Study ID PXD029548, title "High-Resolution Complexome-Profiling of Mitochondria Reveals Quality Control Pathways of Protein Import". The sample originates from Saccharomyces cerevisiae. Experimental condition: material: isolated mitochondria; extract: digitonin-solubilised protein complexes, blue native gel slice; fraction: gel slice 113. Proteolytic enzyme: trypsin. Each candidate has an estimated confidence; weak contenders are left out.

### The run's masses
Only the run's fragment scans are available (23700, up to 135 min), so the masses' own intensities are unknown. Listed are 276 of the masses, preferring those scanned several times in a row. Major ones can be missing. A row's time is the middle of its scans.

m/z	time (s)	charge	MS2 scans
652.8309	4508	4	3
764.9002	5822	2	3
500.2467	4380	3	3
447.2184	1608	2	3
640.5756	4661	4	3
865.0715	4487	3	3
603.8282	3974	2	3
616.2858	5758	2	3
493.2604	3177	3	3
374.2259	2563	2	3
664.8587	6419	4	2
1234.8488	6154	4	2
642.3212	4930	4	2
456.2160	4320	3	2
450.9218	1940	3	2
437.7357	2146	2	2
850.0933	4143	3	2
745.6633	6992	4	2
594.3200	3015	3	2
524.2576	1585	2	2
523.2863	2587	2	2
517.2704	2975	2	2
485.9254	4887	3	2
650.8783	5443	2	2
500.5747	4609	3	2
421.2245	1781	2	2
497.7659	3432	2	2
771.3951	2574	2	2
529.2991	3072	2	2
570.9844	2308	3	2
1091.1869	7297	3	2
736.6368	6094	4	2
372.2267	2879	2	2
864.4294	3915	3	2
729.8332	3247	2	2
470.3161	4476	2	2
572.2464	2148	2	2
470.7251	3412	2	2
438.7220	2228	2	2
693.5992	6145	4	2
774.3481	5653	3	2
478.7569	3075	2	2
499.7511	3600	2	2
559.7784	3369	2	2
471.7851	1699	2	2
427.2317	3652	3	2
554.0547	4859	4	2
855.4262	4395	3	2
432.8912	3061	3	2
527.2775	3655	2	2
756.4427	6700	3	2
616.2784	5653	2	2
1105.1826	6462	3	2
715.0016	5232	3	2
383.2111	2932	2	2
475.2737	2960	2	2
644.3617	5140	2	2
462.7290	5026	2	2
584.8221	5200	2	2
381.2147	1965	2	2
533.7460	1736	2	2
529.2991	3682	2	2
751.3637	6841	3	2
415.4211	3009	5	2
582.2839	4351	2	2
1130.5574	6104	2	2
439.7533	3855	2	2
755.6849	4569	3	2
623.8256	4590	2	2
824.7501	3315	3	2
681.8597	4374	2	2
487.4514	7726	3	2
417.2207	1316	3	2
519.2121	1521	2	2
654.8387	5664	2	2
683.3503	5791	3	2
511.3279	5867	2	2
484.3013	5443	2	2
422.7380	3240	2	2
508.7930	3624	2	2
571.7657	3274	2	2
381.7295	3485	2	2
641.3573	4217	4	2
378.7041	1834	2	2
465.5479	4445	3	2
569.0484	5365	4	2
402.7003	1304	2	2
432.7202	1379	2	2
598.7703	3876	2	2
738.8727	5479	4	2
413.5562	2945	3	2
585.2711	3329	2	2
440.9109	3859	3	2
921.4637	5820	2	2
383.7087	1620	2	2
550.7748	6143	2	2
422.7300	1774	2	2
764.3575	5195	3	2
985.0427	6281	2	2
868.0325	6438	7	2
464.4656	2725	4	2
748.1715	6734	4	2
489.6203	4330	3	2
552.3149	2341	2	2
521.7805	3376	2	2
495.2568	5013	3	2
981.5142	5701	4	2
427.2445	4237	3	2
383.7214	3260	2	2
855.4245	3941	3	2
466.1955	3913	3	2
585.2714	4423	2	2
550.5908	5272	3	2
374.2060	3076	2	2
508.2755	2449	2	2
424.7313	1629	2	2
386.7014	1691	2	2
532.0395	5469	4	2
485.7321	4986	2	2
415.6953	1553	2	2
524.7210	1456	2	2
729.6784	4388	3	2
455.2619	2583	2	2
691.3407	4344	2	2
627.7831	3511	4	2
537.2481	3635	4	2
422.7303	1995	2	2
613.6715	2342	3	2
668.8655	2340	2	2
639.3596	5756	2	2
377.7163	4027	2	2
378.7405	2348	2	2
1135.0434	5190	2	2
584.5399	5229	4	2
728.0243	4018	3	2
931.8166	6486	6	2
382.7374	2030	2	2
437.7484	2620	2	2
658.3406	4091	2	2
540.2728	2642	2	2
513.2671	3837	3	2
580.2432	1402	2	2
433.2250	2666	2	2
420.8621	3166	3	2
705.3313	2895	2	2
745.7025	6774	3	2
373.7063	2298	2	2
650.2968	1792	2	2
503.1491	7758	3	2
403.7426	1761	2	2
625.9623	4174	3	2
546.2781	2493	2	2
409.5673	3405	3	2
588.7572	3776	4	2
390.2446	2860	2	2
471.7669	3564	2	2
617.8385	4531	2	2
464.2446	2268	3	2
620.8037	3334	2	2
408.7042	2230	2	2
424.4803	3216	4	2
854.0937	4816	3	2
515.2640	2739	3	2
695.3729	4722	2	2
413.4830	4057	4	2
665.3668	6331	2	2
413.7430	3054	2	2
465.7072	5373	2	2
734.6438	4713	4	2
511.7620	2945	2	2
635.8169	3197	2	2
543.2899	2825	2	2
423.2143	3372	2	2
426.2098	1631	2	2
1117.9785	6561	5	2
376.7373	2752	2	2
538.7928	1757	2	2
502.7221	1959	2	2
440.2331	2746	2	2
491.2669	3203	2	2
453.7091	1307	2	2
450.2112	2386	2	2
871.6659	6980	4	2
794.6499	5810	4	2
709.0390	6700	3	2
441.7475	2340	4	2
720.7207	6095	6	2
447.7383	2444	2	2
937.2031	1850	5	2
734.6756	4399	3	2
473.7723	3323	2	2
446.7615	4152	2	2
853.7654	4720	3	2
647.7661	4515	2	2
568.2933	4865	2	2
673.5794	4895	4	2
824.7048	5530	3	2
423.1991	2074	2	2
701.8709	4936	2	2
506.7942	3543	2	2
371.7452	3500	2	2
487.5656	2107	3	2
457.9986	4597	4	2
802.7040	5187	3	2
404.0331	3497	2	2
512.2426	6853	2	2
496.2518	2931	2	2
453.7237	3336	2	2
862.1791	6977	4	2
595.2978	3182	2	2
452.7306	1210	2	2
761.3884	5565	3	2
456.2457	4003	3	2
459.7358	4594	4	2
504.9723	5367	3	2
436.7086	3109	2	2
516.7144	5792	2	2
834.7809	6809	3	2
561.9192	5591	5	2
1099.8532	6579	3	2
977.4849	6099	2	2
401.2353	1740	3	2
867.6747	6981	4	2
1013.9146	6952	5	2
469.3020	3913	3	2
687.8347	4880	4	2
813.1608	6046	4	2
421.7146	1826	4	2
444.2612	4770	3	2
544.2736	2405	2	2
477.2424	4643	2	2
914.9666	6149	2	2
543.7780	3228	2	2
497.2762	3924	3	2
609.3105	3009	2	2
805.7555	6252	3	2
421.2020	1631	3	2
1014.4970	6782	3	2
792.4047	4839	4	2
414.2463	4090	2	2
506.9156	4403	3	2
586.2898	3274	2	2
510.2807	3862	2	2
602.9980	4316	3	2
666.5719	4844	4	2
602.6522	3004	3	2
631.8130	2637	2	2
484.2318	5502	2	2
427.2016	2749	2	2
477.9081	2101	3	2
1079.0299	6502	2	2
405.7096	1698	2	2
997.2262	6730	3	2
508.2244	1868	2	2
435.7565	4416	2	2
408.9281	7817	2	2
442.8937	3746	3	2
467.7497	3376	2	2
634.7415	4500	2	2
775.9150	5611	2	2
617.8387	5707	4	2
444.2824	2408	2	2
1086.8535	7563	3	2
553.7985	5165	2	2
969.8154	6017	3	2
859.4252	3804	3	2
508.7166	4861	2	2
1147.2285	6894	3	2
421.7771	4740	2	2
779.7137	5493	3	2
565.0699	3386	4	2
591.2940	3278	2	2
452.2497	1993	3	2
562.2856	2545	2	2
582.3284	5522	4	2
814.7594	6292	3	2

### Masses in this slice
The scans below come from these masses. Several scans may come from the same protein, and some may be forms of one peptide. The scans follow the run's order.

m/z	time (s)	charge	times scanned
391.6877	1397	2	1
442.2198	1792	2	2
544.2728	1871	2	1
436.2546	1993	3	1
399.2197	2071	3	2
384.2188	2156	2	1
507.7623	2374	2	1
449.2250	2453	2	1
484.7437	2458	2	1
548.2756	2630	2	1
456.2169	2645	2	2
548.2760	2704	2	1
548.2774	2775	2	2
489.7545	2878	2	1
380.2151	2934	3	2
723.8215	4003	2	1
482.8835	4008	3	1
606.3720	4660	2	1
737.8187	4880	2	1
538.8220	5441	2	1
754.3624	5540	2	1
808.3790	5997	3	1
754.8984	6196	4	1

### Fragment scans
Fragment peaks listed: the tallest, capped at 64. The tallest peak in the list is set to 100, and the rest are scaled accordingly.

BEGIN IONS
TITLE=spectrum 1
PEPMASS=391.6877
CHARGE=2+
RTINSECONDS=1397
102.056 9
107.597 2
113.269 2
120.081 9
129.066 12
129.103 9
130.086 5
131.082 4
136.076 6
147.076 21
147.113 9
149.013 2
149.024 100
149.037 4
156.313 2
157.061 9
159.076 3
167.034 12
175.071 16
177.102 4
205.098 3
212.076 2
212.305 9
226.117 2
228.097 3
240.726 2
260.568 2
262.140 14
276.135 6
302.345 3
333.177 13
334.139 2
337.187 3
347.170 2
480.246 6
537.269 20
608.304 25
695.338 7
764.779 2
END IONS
Best match: SSAGFADK
Probability correct: 99%
Not ruled out: none
Matched peaks: 147.113 is y1; 262.140 is y2; 333.177 is y3; 480.246 is y4; 537.269 is y5; 608.304 is y6; 695.338 is y7; 175.071 is b2; 129.103 is y1-H2O; 130.086 is y1-NH3; 157.061 is b2-H2O; 228.097 is b3-H2O; 147.076 is a2; 129.066 is int. AG; 131.082 is int. SA-CO; 159.076 is int. SA; 177.102 is int. GF-CO; 205.098 is int. GF; 276.135 is int. AGF; 334.139 is int. FAD; 347.170 is int. AGFA; 120.081 is imm. F

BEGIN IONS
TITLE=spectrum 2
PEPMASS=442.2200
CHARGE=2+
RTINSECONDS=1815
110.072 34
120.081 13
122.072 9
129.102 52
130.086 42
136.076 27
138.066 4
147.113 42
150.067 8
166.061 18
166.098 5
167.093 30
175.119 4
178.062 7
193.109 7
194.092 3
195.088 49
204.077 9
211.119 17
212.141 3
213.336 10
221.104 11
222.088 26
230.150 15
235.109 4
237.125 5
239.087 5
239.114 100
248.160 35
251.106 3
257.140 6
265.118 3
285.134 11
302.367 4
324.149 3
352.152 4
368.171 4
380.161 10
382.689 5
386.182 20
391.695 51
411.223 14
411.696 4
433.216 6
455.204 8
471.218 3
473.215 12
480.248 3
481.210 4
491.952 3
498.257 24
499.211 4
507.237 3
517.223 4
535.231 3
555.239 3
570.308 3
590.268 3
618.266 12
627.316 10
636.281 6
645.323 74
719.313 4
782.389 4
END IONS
Best match: THFSYTK
Probability correct: 99%
Not ruled out: none
Matched peaks: 147.113 is y1; 248.160 is y2; 411.223 is y3; 498.257 is y4; 645.323 is y5; 782.389 is y6; 391.695 is y6²⁺; 239.114 is b2; 386.182 is b3; 473.215 is b4; 636.281 is b5; 129.102 is y1-H2O; 130.086 is y1-NH3; 230.150 is y2-H2O; 480.248 is y4-H2O; 627.316 is y5-H2O; 382.689 is y6-H2O²⁺; 221.104 is b2-H2O; 368.171 is b3-H2O; 455.204 is b4-H2O; 618.266 is b5-H2O; 719.313 is b6-H2O; 211.119 is a2; 433.216 is p-H2O²⁺; 235.109 is int. FS; 237.125 is int. YT-CO; 257.140 is int. HF-CO; 265.118 is int. YT; 285.134 is int. HF; 352.152 is int. SYT; 535.231 is int. HFSY; 110.072 is imm. H; 120.081 is imm. F; 136.076 is imm. Y

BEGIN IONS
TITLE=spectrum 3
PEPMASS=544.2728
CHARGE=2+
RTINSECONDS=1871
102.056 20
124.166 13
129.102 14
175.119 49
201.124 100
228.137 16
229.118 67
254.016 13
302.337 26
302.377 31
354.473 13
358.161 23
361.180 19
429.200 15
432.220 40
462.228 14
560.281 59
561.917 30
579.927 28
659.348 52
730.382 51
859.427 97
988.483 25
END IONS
Best match: VEEAVQAADR
Probability correct: 99%
Not ruled out: none
Matched peaks: 175.119 is y1; 361.180 is y3; 432.220 is y4; 560.281 is y5; 659.348 is y6; 730.382 is y7; 859.427 is y8; 988.483 is y9; 229.118 is b2; 358.161 is b3; 429.200 is b4; 201.124 is a2; 228.137 is int. VQ; 102.056 is imm. E

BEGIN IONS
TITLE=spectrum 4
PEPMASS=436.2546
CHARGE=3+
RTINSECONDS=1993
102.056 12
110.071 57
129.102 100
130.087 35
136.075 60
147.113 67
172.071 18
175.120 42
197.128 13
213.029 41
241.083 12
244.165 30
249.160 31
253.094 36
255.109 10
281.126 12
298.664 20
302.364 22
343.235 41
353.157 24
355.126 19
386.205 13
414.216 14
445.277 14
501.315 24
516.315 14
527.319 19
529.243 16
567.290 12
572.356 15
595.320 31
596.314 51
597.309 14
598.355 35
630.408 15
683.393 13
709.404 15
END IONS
Best match: KIVGEAITNHPK
Probability correct: 90%
Not ruled out: none
Matched peaks: 147.113 is y1; 244.165 is y2; 596.314 is y5; 298.664 is y5²⁺; 709.404 is y6; 527.319 is b5; 598.355 is b6; 129.102 is y1-H2O; 130.087 is y1-NH3; 353.157 is int. TNH; 102.056 is imm. E; 110.071 is imm. H

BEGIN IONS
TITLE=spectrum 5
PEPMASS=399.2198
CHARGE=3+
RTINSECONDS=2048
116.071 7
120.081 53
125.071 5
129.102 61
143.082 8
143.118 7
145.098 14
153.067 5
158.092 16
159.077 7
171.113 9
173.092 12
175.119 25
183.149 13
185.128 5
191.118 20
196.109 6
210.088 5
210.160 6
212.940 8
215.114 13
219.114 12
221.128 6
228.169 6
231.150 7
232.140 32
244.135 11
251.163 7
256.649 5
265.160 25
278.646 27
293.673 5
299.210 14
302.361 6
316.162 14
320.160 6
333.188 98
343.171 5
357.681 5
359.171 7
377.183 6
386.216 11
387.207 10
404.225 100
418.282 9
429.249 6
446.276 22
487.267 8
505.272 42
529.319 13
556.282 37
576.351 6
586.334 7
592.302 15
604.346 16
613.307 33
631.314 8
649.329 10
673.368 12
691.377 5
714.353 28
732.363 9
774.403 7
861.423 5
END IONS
Best match: KVAFTGSTATGR
Probability correct: 99%
Not ruled out: none
Matched peaks: 175.119 is y1; 232.140 is y2; 333.188 is y3; 404.225 is y4; 505.272 is y5; 592.302 is y6; 649.329 is y7; 228.169 is b2; 299.210 is b3; 446.276 is b4; 604.346 is b6; 691.377 is b7; 158.092 is y1-NH3; 215.114 is y2-NH3; 316.162 is y3-NH3; 386.216 is y4-H2O; 487.267 is y5-H2O; 244.135 is y5-H2O²⁺; 631.314 is y7-H2O; 732.363 is y8-H2O; 210.160 is b2-H2O; 429.249 is b4-NH3; 265.160 is b5-H2O²⁺; 586.334 is b6-H2O; 293.673 is b6-H2O²⁺; 673.368 is b7-H2O; 418.282 is a4; 576.351 is a6; 143.118 is int. VA-CO; 145.098 is int. TA-CO; 159.077 is int. TG; 171.113 is int. VA; 173.092 is int. TA; 191.118 is int. AF-CO; 219.114 is int. AF; 320.160 is int. AFT; 377.183 is int. AFTG; 120.081 is imm. F

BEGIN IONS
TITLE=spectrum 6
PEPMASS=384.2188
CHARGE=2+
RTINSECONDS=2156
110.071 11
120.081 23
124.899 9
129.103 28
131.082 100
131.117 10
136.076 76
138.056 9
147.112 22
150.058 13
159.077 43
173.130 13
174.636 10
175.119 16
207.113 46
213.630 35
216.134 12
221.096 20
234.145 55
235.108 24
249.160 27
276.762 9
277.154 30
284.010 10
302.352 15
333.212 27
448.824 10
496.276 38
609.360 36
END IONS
Best match: SALYVSK
Probability correct: 99%
Not ruled out: none
Matched peaks: 147.112 is y1; 234.145 is y2; 333.212 is y3; 496.276 is y4; 609.360 is y5; 159.077 is b2; 129.103 is y1-H2O; 216.134 is y2-H2O; 131.082 is a2; 249.160 is int. LY-CO; 277.154 is int. LY; 136.076 is imm. Y

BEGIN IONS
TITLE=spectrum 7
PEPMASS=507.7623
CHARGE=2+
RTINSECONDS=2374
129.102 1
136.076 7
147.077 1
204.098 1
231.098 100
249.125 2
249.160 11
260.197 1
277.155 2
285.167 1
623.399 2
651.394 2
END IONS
Best match: RQPLGVC[+57.0215]GQ
Probability correct: 90%
Not ruled out: none
Matched peaks: 147.077 is y1; 204.098 is y2; 285.167 is b2; 651.394 is b6; 623.399 is a6

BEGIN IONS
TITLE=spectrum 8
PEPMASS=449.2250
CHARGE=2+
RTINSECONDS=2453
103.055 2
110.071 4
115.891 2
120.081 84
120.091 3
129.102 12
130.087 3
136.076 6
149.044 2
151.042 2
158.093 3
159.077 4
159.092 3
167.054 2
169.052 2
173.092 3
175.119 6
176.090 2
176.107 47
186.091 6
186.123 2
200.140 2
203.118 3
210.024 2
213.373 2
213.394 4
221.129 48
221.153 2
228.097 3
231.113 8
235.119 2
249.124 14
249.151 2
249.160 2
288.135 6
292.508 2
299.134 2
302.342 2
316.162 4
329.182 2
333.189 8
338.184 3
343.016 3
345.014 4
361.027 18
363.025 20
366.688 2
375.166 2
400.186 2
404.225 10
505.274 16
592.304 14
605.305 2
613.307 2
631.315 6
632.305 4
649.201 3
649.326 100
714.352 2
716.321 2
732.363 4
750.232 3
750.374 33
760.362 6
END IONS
Relative to scan 5, this peptide measures about 298.20 Da lighter. Recurring here: scan 5's y1, y3, y4, y5, y6 and y7.
Best match: FTGSTATGR
Probability correct: 99%
Not ruled out: none
Matched peaks: 175.119 is y1; 333.189 is y3; 404.225 is y4; 505.274 is y5; 592.304 is y6; 649.326 is y7; 750.374 is y8; 249.124 is b2; 158.093 is y1-NH3; 316.162 is y3-NH3; 631.315 is y7-H2O; 632.305 is y7-NH3; 732.363 is y8-H2O; 366.688 is y8-H2O²⁺; 231.113 is b2-H2O; 288.135 is b3-H2O; 375.166 is b4-H2O; 221.129 is a2; 159.077 is int. TG; 173.092 is int. TA; 120.081 is imm. F

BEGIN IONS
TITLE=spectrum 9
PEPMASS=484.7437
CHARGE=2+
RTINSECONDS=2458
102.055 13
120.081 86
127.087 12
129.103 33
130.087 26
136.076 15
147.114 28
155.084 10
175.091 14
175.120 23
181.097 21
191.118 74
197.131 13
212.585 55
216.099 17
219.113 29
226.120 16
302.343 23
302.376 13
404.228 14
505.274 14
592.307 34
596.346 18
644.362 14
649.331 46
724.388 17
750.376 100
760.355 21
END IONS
Against scan 8, the neutral mass is about 71.04 Da heavier. Recurring here: scan 8's y1, y4, y5, y6, y7 and y8.
Best match: AFTGSTATGR
Probability correct: 99%
Not ruled out: none
Matched peaks: 175.120 is y1; 404.228 is y4; 505.274 is y5; 592.307 is y6; 649.331 is y7; 750.376 is y8; 219.113 is b2; 191.118 is a2; 120.081 is imm. F

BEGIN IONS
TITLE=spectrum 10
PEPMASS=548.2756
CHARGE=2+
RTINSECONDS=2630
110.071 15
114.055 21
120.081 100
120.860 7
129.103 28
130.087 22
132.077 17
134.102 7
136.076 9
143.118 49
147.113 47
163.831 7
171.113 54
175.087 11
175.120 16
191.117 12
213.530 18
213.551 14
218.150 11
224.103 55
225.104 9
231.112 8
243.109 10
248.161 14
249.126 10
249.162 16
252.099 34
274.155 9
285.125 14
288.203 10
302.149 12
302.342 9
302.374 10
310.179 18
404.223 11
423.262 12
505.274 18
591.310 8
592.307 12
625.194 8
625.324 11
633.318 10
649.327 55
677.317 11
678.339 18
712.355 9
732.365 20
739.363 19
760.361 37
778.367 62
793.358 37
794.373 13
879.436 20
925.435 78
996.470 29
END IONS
Compared with scan 5, the neutral mass is about 100.10 Da lighter. The peaks in common include scan 5's y1, y4, y5, y6 and y7.
Best match: VAFT[+27.9949]GSTATGR
Probability correct: 90%
Not ruled out: none
Matched peaks: 175.120 is y1; 404.223 is y4; 505.274 is y5; 592.307 is y6; 649.327 is y7; 778.367 is y8; 925.435 is y9; 996.470 is y10; 171.113 is b2; 760.361 is y8-H2O; 143.118 is a2; 120.081 is imm. F

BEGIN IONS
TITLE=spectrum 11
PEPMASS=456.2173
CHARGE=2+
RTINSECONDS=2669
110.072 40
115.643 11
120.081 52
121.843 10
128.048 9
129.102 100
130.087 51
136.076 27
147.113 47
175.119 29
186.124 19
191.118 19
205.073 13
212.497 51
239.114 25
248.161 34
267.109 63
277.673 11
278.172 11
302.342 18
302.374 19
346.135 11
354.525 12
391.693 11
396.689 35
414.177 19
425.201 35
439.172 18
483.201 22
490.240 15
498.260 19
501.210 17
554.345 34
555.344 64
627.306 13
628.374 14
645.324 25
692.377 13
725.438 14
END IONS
Against scan 2, this peptide measures about 27.99 Da heavier. Recurring here: scan 2's y1, y2, y4, y5 and y6²⁺. Moved by the same mass: scan 2's b2 to 267.109, b3 to 414.177, b4 to 501.210.
Best match: [+27.9949]-THFSYTK
Probability correct: 85%
Not ruled out: T[+27.9949]HFSYTK - 5%
Matched peaks for the first candidate: 147.113 is y1; 248.161 is y2; 498.260 is y4; 645.324 is y5; 391.693 is y6²⁺; 267.109 is b2; 414.177 is b3; 501.210 is b4; 129.102 is y1-H2O; 130.087 is y1-NH3; 483.201 is b4-H2O; 239.114 is a2; 110.072 is imm. H; 120.081 is imm. F; 136.076 is imm. Y

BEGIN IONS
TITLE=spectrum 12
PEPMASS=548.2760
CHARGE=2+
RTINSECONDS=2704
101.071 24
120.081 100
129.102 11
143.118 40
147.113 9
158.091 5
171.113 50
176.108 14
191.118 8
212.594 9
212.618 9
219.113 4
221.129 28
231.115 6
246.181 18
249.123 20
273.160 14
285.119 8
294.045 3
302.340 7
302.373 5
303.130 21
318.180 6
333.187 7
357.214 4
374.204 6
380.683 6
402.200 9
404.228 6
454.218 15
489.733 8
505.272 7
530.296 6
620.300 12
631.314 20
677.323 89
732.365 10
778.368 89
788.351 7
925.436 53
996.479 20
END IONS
Same precursor as scan 10. A modification may sit on another residue here, which would move the fragments between the two sites. Shared peaks include scan 10's b2, y4, y5, y8, y9 and y10.
Best match: VAFTGS[+27.9949]TATGR
Probability correct: 85%
Not ruled out: something else - 15%
Matched peaks: 333.187 is y3; 404.228 is y4; 505.272 is y5; 620.300 is y6; 677.323 is y7; 778.368 is y8; 925.436 is y9; 996.479 is y10; 171.113 is b2; 318.180 is b3; 158.091 is y1-NH3; 380.683 is y8-H2O²⁺; 454.218 is y9-H2O²⁺; 489.733 is y10-H2O²⁺; 143.118 is a2; 191.118 is int. AF-CO; 219.113 is int. AF; 221.129 is int. FT-CO; 231.115 is int. FT-H2O; 249.123 is int. FT; 120.081 is imm. F

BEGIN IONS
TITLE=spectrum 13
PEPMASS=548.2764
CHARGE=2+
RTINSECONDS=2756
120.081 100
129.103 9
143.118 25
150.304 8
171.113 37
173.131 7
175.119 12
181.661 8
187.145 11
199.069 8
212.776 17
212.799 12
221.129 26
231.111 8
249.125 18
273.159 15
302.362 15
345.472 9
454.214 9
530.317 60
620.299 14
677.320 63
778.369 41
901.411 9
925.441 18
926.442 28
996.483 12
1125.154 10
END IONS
Best match: VAFTGS[+27.9949]TATGR
Probability correct: 40%
Not ruled out: VAFTGST[+27.9949]ATGR - 25%; VAFTGSTAT[+27.9949]GR - 25%
Matched peaks for the first candidate: 175.119 is y1; 620.299 is y6; 677.320 is y7; 778.369 is y8; 925.441 is y9; 996.483 is y10; 171.113 is b2; 454.214 is y9-H2O²⁺; 143.118 is a2; 221.129 is int. FT-CO; 231.111 is int. FT-H2O; 249.125 is int. FT; 120.081 is imm. F

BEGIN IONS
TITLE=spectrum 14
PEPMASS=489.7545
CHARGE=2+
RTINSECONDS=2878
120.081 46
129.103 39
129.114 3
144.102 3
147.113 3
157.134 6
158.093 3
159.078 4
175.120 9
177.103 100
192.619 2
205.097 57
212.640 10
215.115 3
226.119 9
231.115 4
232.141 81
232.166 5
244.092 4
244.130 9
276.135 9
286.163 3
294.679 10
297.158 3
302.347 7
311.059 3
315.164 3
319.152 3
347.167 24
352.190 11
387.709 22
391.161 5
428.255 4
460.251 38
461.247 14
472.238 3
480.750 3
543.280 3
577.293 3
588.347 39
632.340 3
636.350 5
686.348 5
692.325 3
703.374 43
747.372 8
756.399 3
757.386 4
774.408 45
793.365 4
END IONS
Best match: GFADKIDGR
Probability correct: 99%
Not ruled out: none
Matched peaks: 175.120 is y1; 232.141 is y2; 347.167 is y3; 460.251 is y4; 588.347 is y5; 294.679 is y5²⁺; 703.374 is y6; 352.190 is y6²⁺; 774.408 is y7; 387.709 is y7²⁺; 461.247 is y8²⁺; 205.097 is b2; 276.135 is b3; 391.161 is b4; 632.340 is b6; 747.372 is b7; 158.093 is y1-NH3; 215.115 is y2-NH3; 286.163 is y5-NH3²⁺; 686.348 is y6-NH3; 756.399 is y7-H2O; 757.386 is y7-NH3; 177.103 is a2; 480.750 is p-H2O²⁺; 244.130 is int. DK; 315.164 is int. ADK; 472.238 is int. DKID; 120.081 is imm. F; 129.114 is imm. R

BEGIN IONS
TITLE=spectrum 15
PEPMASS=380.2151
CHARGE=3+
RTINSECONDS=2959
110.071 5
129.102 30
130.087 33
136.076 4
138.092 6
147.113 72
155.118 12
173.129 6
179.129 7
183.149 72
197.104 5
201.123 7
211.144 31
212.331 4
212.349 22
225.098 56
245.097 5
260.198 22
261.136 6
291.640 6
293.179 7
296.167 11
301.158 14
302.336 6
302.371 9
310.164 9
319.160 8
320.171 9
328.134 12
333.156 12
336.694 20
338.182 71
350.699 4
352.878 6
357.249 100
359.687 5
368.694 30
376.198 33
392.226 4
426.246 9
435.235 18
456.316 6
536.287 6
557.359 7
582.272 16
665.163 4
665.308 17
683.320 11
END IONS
Best match: SHLPM[+15.9949]TVPIK
Probability correct: 99%
Not ruled out: none
Matched peaks: 147.113 is y1; 260.198 is y2; 357.249 is y3; 179.129 is y3²⁺; 456.316 is y4; 225.098 is b2; 338.182 is b3; 435.235 is b4; 582.272 is b5; 291.640 is b5²⁺; 683.320 is b6; 129.102 is y1-H2O; 130.087 is y1-NH3; 392.226 is y7-H2O²⁺; 320.171 is b3-H2O; 665.308 is b6-H2O; 333.156 is b6-H2O²⁺; 197.104 is a2; 173.129 is int. TV-CO; 183.149 is int. LP-CO; 201.123 is int. TV; 211.144 is int. LP; 245.097 is int. PM[+15.9949]; 110.071 is imm. H

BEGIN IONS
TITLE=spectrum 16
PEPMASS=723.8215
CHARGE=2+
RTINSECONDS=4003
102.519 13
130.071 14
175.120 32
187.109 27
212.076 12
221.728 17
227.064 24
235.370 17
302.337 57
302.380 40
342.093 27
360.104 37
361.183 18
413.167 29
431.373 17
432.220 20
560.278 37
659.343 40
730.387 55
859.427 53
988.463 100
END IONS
Relative to scan 3, this peptide measures about 359.10 Da heavier. Shared peaks include that scan's y1, y3, y4, y5, y6, y7, y8 and y9.
Best match: EDDVEEAVQAADR
Probability correct: 99%
Not ruled out: none
Matched peaks: 175.120 is y1; 361.183 is y3; 432.220 is y4; 560.278 is y5; 659.343 is y6; 730.387 is y7; 859.427 is y8; 988.463 is y9; 360.104 is b3; 227.064 is b2-H2O; 342.093 is b3-H2O

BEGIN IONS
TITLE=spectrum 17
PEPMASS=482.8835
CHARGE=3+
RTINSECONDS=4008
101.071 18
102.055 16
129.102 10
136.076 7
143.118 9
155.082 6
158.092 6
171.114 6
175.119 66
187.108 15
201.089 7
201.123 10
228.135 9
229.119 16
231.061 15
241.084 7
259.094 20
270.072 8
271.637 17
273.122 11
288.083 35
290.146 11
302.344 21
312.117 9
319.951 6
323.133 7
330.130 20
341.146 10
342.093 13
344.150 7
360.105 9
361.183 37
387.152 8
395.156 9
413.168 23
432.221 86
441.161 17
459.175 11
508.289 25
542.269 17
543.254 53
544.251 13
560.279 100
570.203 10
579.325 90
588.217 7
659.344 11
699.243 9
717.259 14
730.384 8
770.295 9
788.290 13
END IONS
Same neutral mass as scan 16, at another charge and at about the same time. The peaks in common include that scan's b3, y1, y3, y4, y5, y6 and y7.
Best match: EDDVEEAVQAADR
Probability correct: 99%
Not ruled out: none
Matched peaks: 175.119 is y1; 290.146 is y2; 361.183 is y3; 432.221 is y4; 560.279 is y5; 659.344 is y6; 730.384 is y7; 360.105 is b3; 459.175 is b4; 588.217 is b5; 717.259 is b6; 788.290 is b7; 158.092 is y1-NH3; 273.122 is y2-NH3; 542.269 is y5-H2O; 543.254 is y5-NH3; 271.637 is y5-H2O²⁺; 342.093 is b3-H2O; 441.161 is b4-H2O; 570.203 is b5-H2O; 699.243 is b6-H2O; 102.055 is a1; 143.118 is int. AV-CO; 171.114 is int. AV; 201.089 is int. EA; 201.123 is int. VE-CO; 228.135 is int. VQ; 229.119 is int. VE; 231.061 is int. DD; 241.084 is int. EE-H2O; 259.094 is int. EE; 330.130 is int. DDV; 101.071 is imm. Q

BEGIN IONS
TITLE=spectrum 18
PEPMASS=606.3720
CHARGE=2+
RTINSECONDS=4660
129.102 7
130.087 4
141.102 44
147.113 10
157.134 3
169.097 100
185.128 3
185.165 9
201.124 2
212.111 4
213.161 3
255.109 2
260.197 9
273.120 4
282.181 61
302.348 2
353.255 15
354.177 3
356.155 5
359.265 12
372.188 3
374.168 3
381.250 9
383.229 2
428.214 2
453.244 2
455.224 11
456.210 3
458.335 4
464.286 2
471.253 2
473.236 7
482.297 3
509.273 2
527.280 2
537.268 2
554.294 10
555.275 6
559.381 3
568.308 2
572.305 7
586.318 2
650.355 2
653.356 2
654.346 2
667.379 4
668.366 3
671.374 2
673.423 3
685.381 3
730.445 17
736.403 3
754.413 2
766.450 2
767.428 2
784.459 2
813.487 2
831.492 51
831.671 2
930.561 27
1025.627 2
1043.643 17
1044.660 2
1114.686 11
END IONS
Best match: PALVTGNTVVLK
Probability correct: 99%
Not ruled out: none
Matched peaks: 147.113 is y1; 260.197 is y2; 359.265 is y3; 458.335 is y4; 559.381 is y5; 673.423 is y6; 730.445 is y7; 831.492 is y8; 930.561 is y9; 1043.643 is y10; 1114.686 is y11; 169.097 is b2; 282.181 is b3; 381.250 is b4; 482.297 is b5; 653.356 is b7; 754.413 is b8; 129.102 is y1-H2O; 130.087 is y1-NH3; 813.487 is y8-H2O; 1025.627 is y10-H2O; 464.286 is b5-H2O; 736.403 is b8-H2O; 141.102 is a2; 353.255 is a4; 157.134 is int. AL-CO; 185.128 is int. AL; 185.165 is int. LV-CO; 201.124 is int. VT; 213.161 is int. LV; 255.109 is int. TGN-H2O; 273.120 is int. TGN; 372.188 is int. VTGN; 374.168 is int. TGNT

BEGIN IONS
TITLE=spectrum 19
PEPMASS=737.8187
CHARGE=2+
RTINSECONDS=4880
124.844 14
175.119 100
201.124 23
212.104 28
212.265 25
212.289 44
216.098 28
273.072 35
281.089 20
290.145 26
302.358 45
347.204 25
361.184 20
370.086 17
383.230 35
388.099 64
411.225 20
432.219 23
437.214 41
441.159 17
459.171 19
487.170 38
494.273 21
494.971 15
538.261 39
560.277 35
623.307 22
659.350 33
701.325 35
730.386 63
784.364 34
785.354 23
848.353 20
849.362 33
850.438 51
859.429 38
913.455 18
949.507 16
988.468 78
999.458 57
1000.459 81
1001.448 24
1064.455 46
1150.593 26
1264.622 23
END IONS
Against scan 17, this peptide measures about 27.99 Da heavier. The peaks in common include that scan's y1, y2, y3, y4, y5, y6 and y7. Moved by the same mass: that scan's b3 to 388.099, b4 to 487.170.
Best match: [+27.9949]-EDDVEEAVQAADR
Probability correct: 90%
Not ruled out: none
Matched peaks: 175.119 is y1; 290.145 is y2; 361.184 is y3; 432.219 is y4; 560.277 is y5; 659.350 is y6; 730.386 is y7; 859.429 is y8; 988.468 is y9; 273.072 is b2; 388.099 is b3; 487.170 is b4; 370.086 is b3-H2O; 459.171 is a4

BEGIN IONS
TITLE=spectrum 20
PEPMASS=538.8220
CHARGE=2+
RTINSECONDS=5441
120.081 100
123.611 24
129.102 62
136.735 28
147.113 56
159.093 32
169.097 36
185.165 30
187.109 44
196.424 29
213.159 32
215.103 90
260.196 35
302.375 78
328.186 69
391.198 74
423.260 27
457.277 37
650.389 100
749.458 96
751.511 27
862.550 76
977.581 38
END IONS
Best match: VDLVINYLK
Probability correct: 99%
Not ruled out: none
Matched peaks: 147.113 is y1; 260.196 is y2; 423.260 is y3; 650.389 is y5; 749.458 is y6; 862.550 is y7; 977.581 is y8; 215.103 is b2; 328.186 is b3; 129.102 is y1-H2O; 187.109 is a2; 185.165 is int. LV-CO; 213.159 is int. LV; 391.198 is int. INY

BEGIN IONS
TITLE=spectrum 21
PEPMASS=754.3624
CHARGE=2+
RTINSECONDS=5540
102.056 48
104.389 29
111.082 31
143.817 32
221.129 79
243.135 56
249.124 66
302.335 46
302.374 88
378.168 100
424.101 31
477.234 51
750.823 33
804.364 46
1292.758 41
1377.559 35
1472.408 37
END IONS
Best match: TFEVINPSTEEEI
Probability correct: 90%
Not ruled out: none
Matched peaks: 804.364 is y7; 249.124 is b2; 378.168 is b3; 477.234 is b4; 243.135 is y2-H2O; 221.129 is a2; 102.056 is imm. E

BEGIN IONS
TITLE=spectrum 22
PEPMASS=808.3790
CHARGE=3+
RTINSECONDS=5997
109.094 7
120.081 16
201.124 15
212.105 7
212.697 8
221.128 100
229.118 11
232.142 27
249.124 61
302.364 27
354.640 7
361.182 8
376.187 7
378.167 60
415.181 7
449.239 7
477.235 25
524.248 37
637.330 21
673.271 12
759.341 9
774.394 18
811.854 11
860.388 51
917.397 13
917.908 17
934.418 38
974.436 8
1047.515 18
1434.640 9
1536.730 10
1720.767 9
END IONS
Against scan 21, the neutral mass is about 915.40 Da heavier. Recurring here: scan 21's b2, b3 and b4.
Best match: TFEVINPSTEEEIC[+57.0215]HIYEGR
Probability correct: 99%
Not ruled out: none
Matched peaks: 232.142 is y2; 361.182 is y3; 524.248 is y4; 637.330 is y5; 774.394 is y6; 934.418 is y7; 1047.515 is y8; 1434.640 is y11; 811.854 is y13²⁺; 860.388 is y14²⁺; 917.397 is y15²⁺; 249.124 is b2; 378.167 is b3; 477.235 is b4; 759.341 is y12-H2O²⁺; 221.128 is a2; 449.239 is a4; 201.124 is int. EV-CO; 212.105 is int. NP; 229.118 is int. EV; 376.187 is int. FEV; 415.181 is int. PSTE; 673.271 is int. PSTEEE; 120.081 is imm. F

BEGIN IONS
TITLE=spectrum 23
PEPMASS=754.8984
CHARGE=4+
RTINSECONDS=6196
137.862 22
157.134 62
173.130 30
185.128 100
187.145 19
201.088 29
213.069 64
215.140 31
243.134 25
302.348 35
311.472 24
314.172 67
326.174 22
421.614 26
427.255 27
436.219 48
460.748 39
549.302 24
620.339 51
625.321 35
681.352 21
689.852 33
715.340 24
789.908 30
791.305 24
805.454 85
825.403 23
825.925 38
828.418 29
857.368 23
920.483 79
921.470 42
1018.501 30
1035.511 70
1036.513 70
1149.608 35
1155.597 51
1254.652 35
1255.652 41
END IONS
Best match: LAELIEQDKDVIASIETLDN[+0.9840]GKAISSSR
Probability correct: 99%
Not ruled out: none
Matched peaks: 436.219 is y4; 549.302 is y5; 620.339 is y6; 805.454 is y8; 920.483 is y9; 460.748 is y9²⁺; 1035.511 is y10; 625.321 is y12²⁺; 689.852 is y13²⁺; 789.908 is y15²⁺; 185.128 is b2; 314.172 is b3; 427.255 is b4; 1155.597 is b10; 1254.652 is b11; 157.134 is a2; 187.145 is int. TL-CO; 201.088 is int. AE; 215.140 is int. TL; 243.134 is int. EL; 1036.513 is y10 isotope; 1255.652 is b11 isotope

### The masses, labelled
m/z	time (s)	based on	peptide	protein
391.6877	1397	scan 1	SSAGFADK	ALD4
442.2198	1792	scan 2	THFSYTK	ALD4
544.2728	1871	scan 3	VEEAVQAADR	ALD4
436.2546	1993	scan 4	KIVGEAITNHPK	ALD4
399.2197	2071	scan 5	KVAFTGSTATGR	ALD4
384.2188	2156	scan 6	SALYVSK	ALD4
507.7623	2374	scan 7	RQPLGVC[+57.0215]GQ	ALD4
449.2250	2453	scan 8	FTGSTATGR	ALD4 (or a close relative)
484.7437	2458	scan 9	AFTGSTATGR	ALD4 (or a close relative)
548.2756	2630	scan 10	VAFT[+27.9949]GSTATGR	ALD4
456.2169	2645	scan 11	[+27.9949]-THFSYTK (site uncertain)	ALD4
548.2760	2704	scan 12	VAFTGS[+27.9949]TATGR	ALD4
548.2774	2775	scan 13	VAFTGS[+27.9949]TATGR (site uncertain)	ALD4
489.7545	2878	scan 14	GFADKIDGR	ALD4
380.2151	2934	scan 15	SHLPM[+15.9949]TVPIK	ALD4
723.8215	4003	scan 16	EDDVEEAVQAADR	ALD4
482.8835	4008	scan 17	EDDVEEAVQAADR	ALD4
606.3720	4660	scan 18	PALVTGNTVVLK	ALD4
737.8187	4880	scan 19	[+27.9949]-EDDVEEAVQAADR	ALD4
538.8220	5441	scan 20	VDLVINYLK	ALD4
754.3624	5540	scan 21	TFEVINPSTEEEI	ALD4
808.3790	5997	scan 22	TFEVINPSTEEEIC[+57.0215]HIYEGR	ALD4
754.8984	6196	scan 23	LAELIEQDKDVIASIETLDN[+0.9840]GKAISSSR	ALD4

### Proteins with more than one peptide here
- Scans 1, 2, 3, 4, 5, 6, 7, 8, 9, 10, 11, 12, 13, 14, 15, 16, 17, 18, 19, 20, 21, 22 and 23: 18 peptides of Potassium-activated aldehyde dehydrogenase, mitochondrial (ALD4, P46367). These scans cover residues 25-34, 61-93, 115-142, 145-165, 172-187, 204-215, 223-229, 249-260 and 263-274 of its 519 residues. 2 of the peptides could also come from a close relative.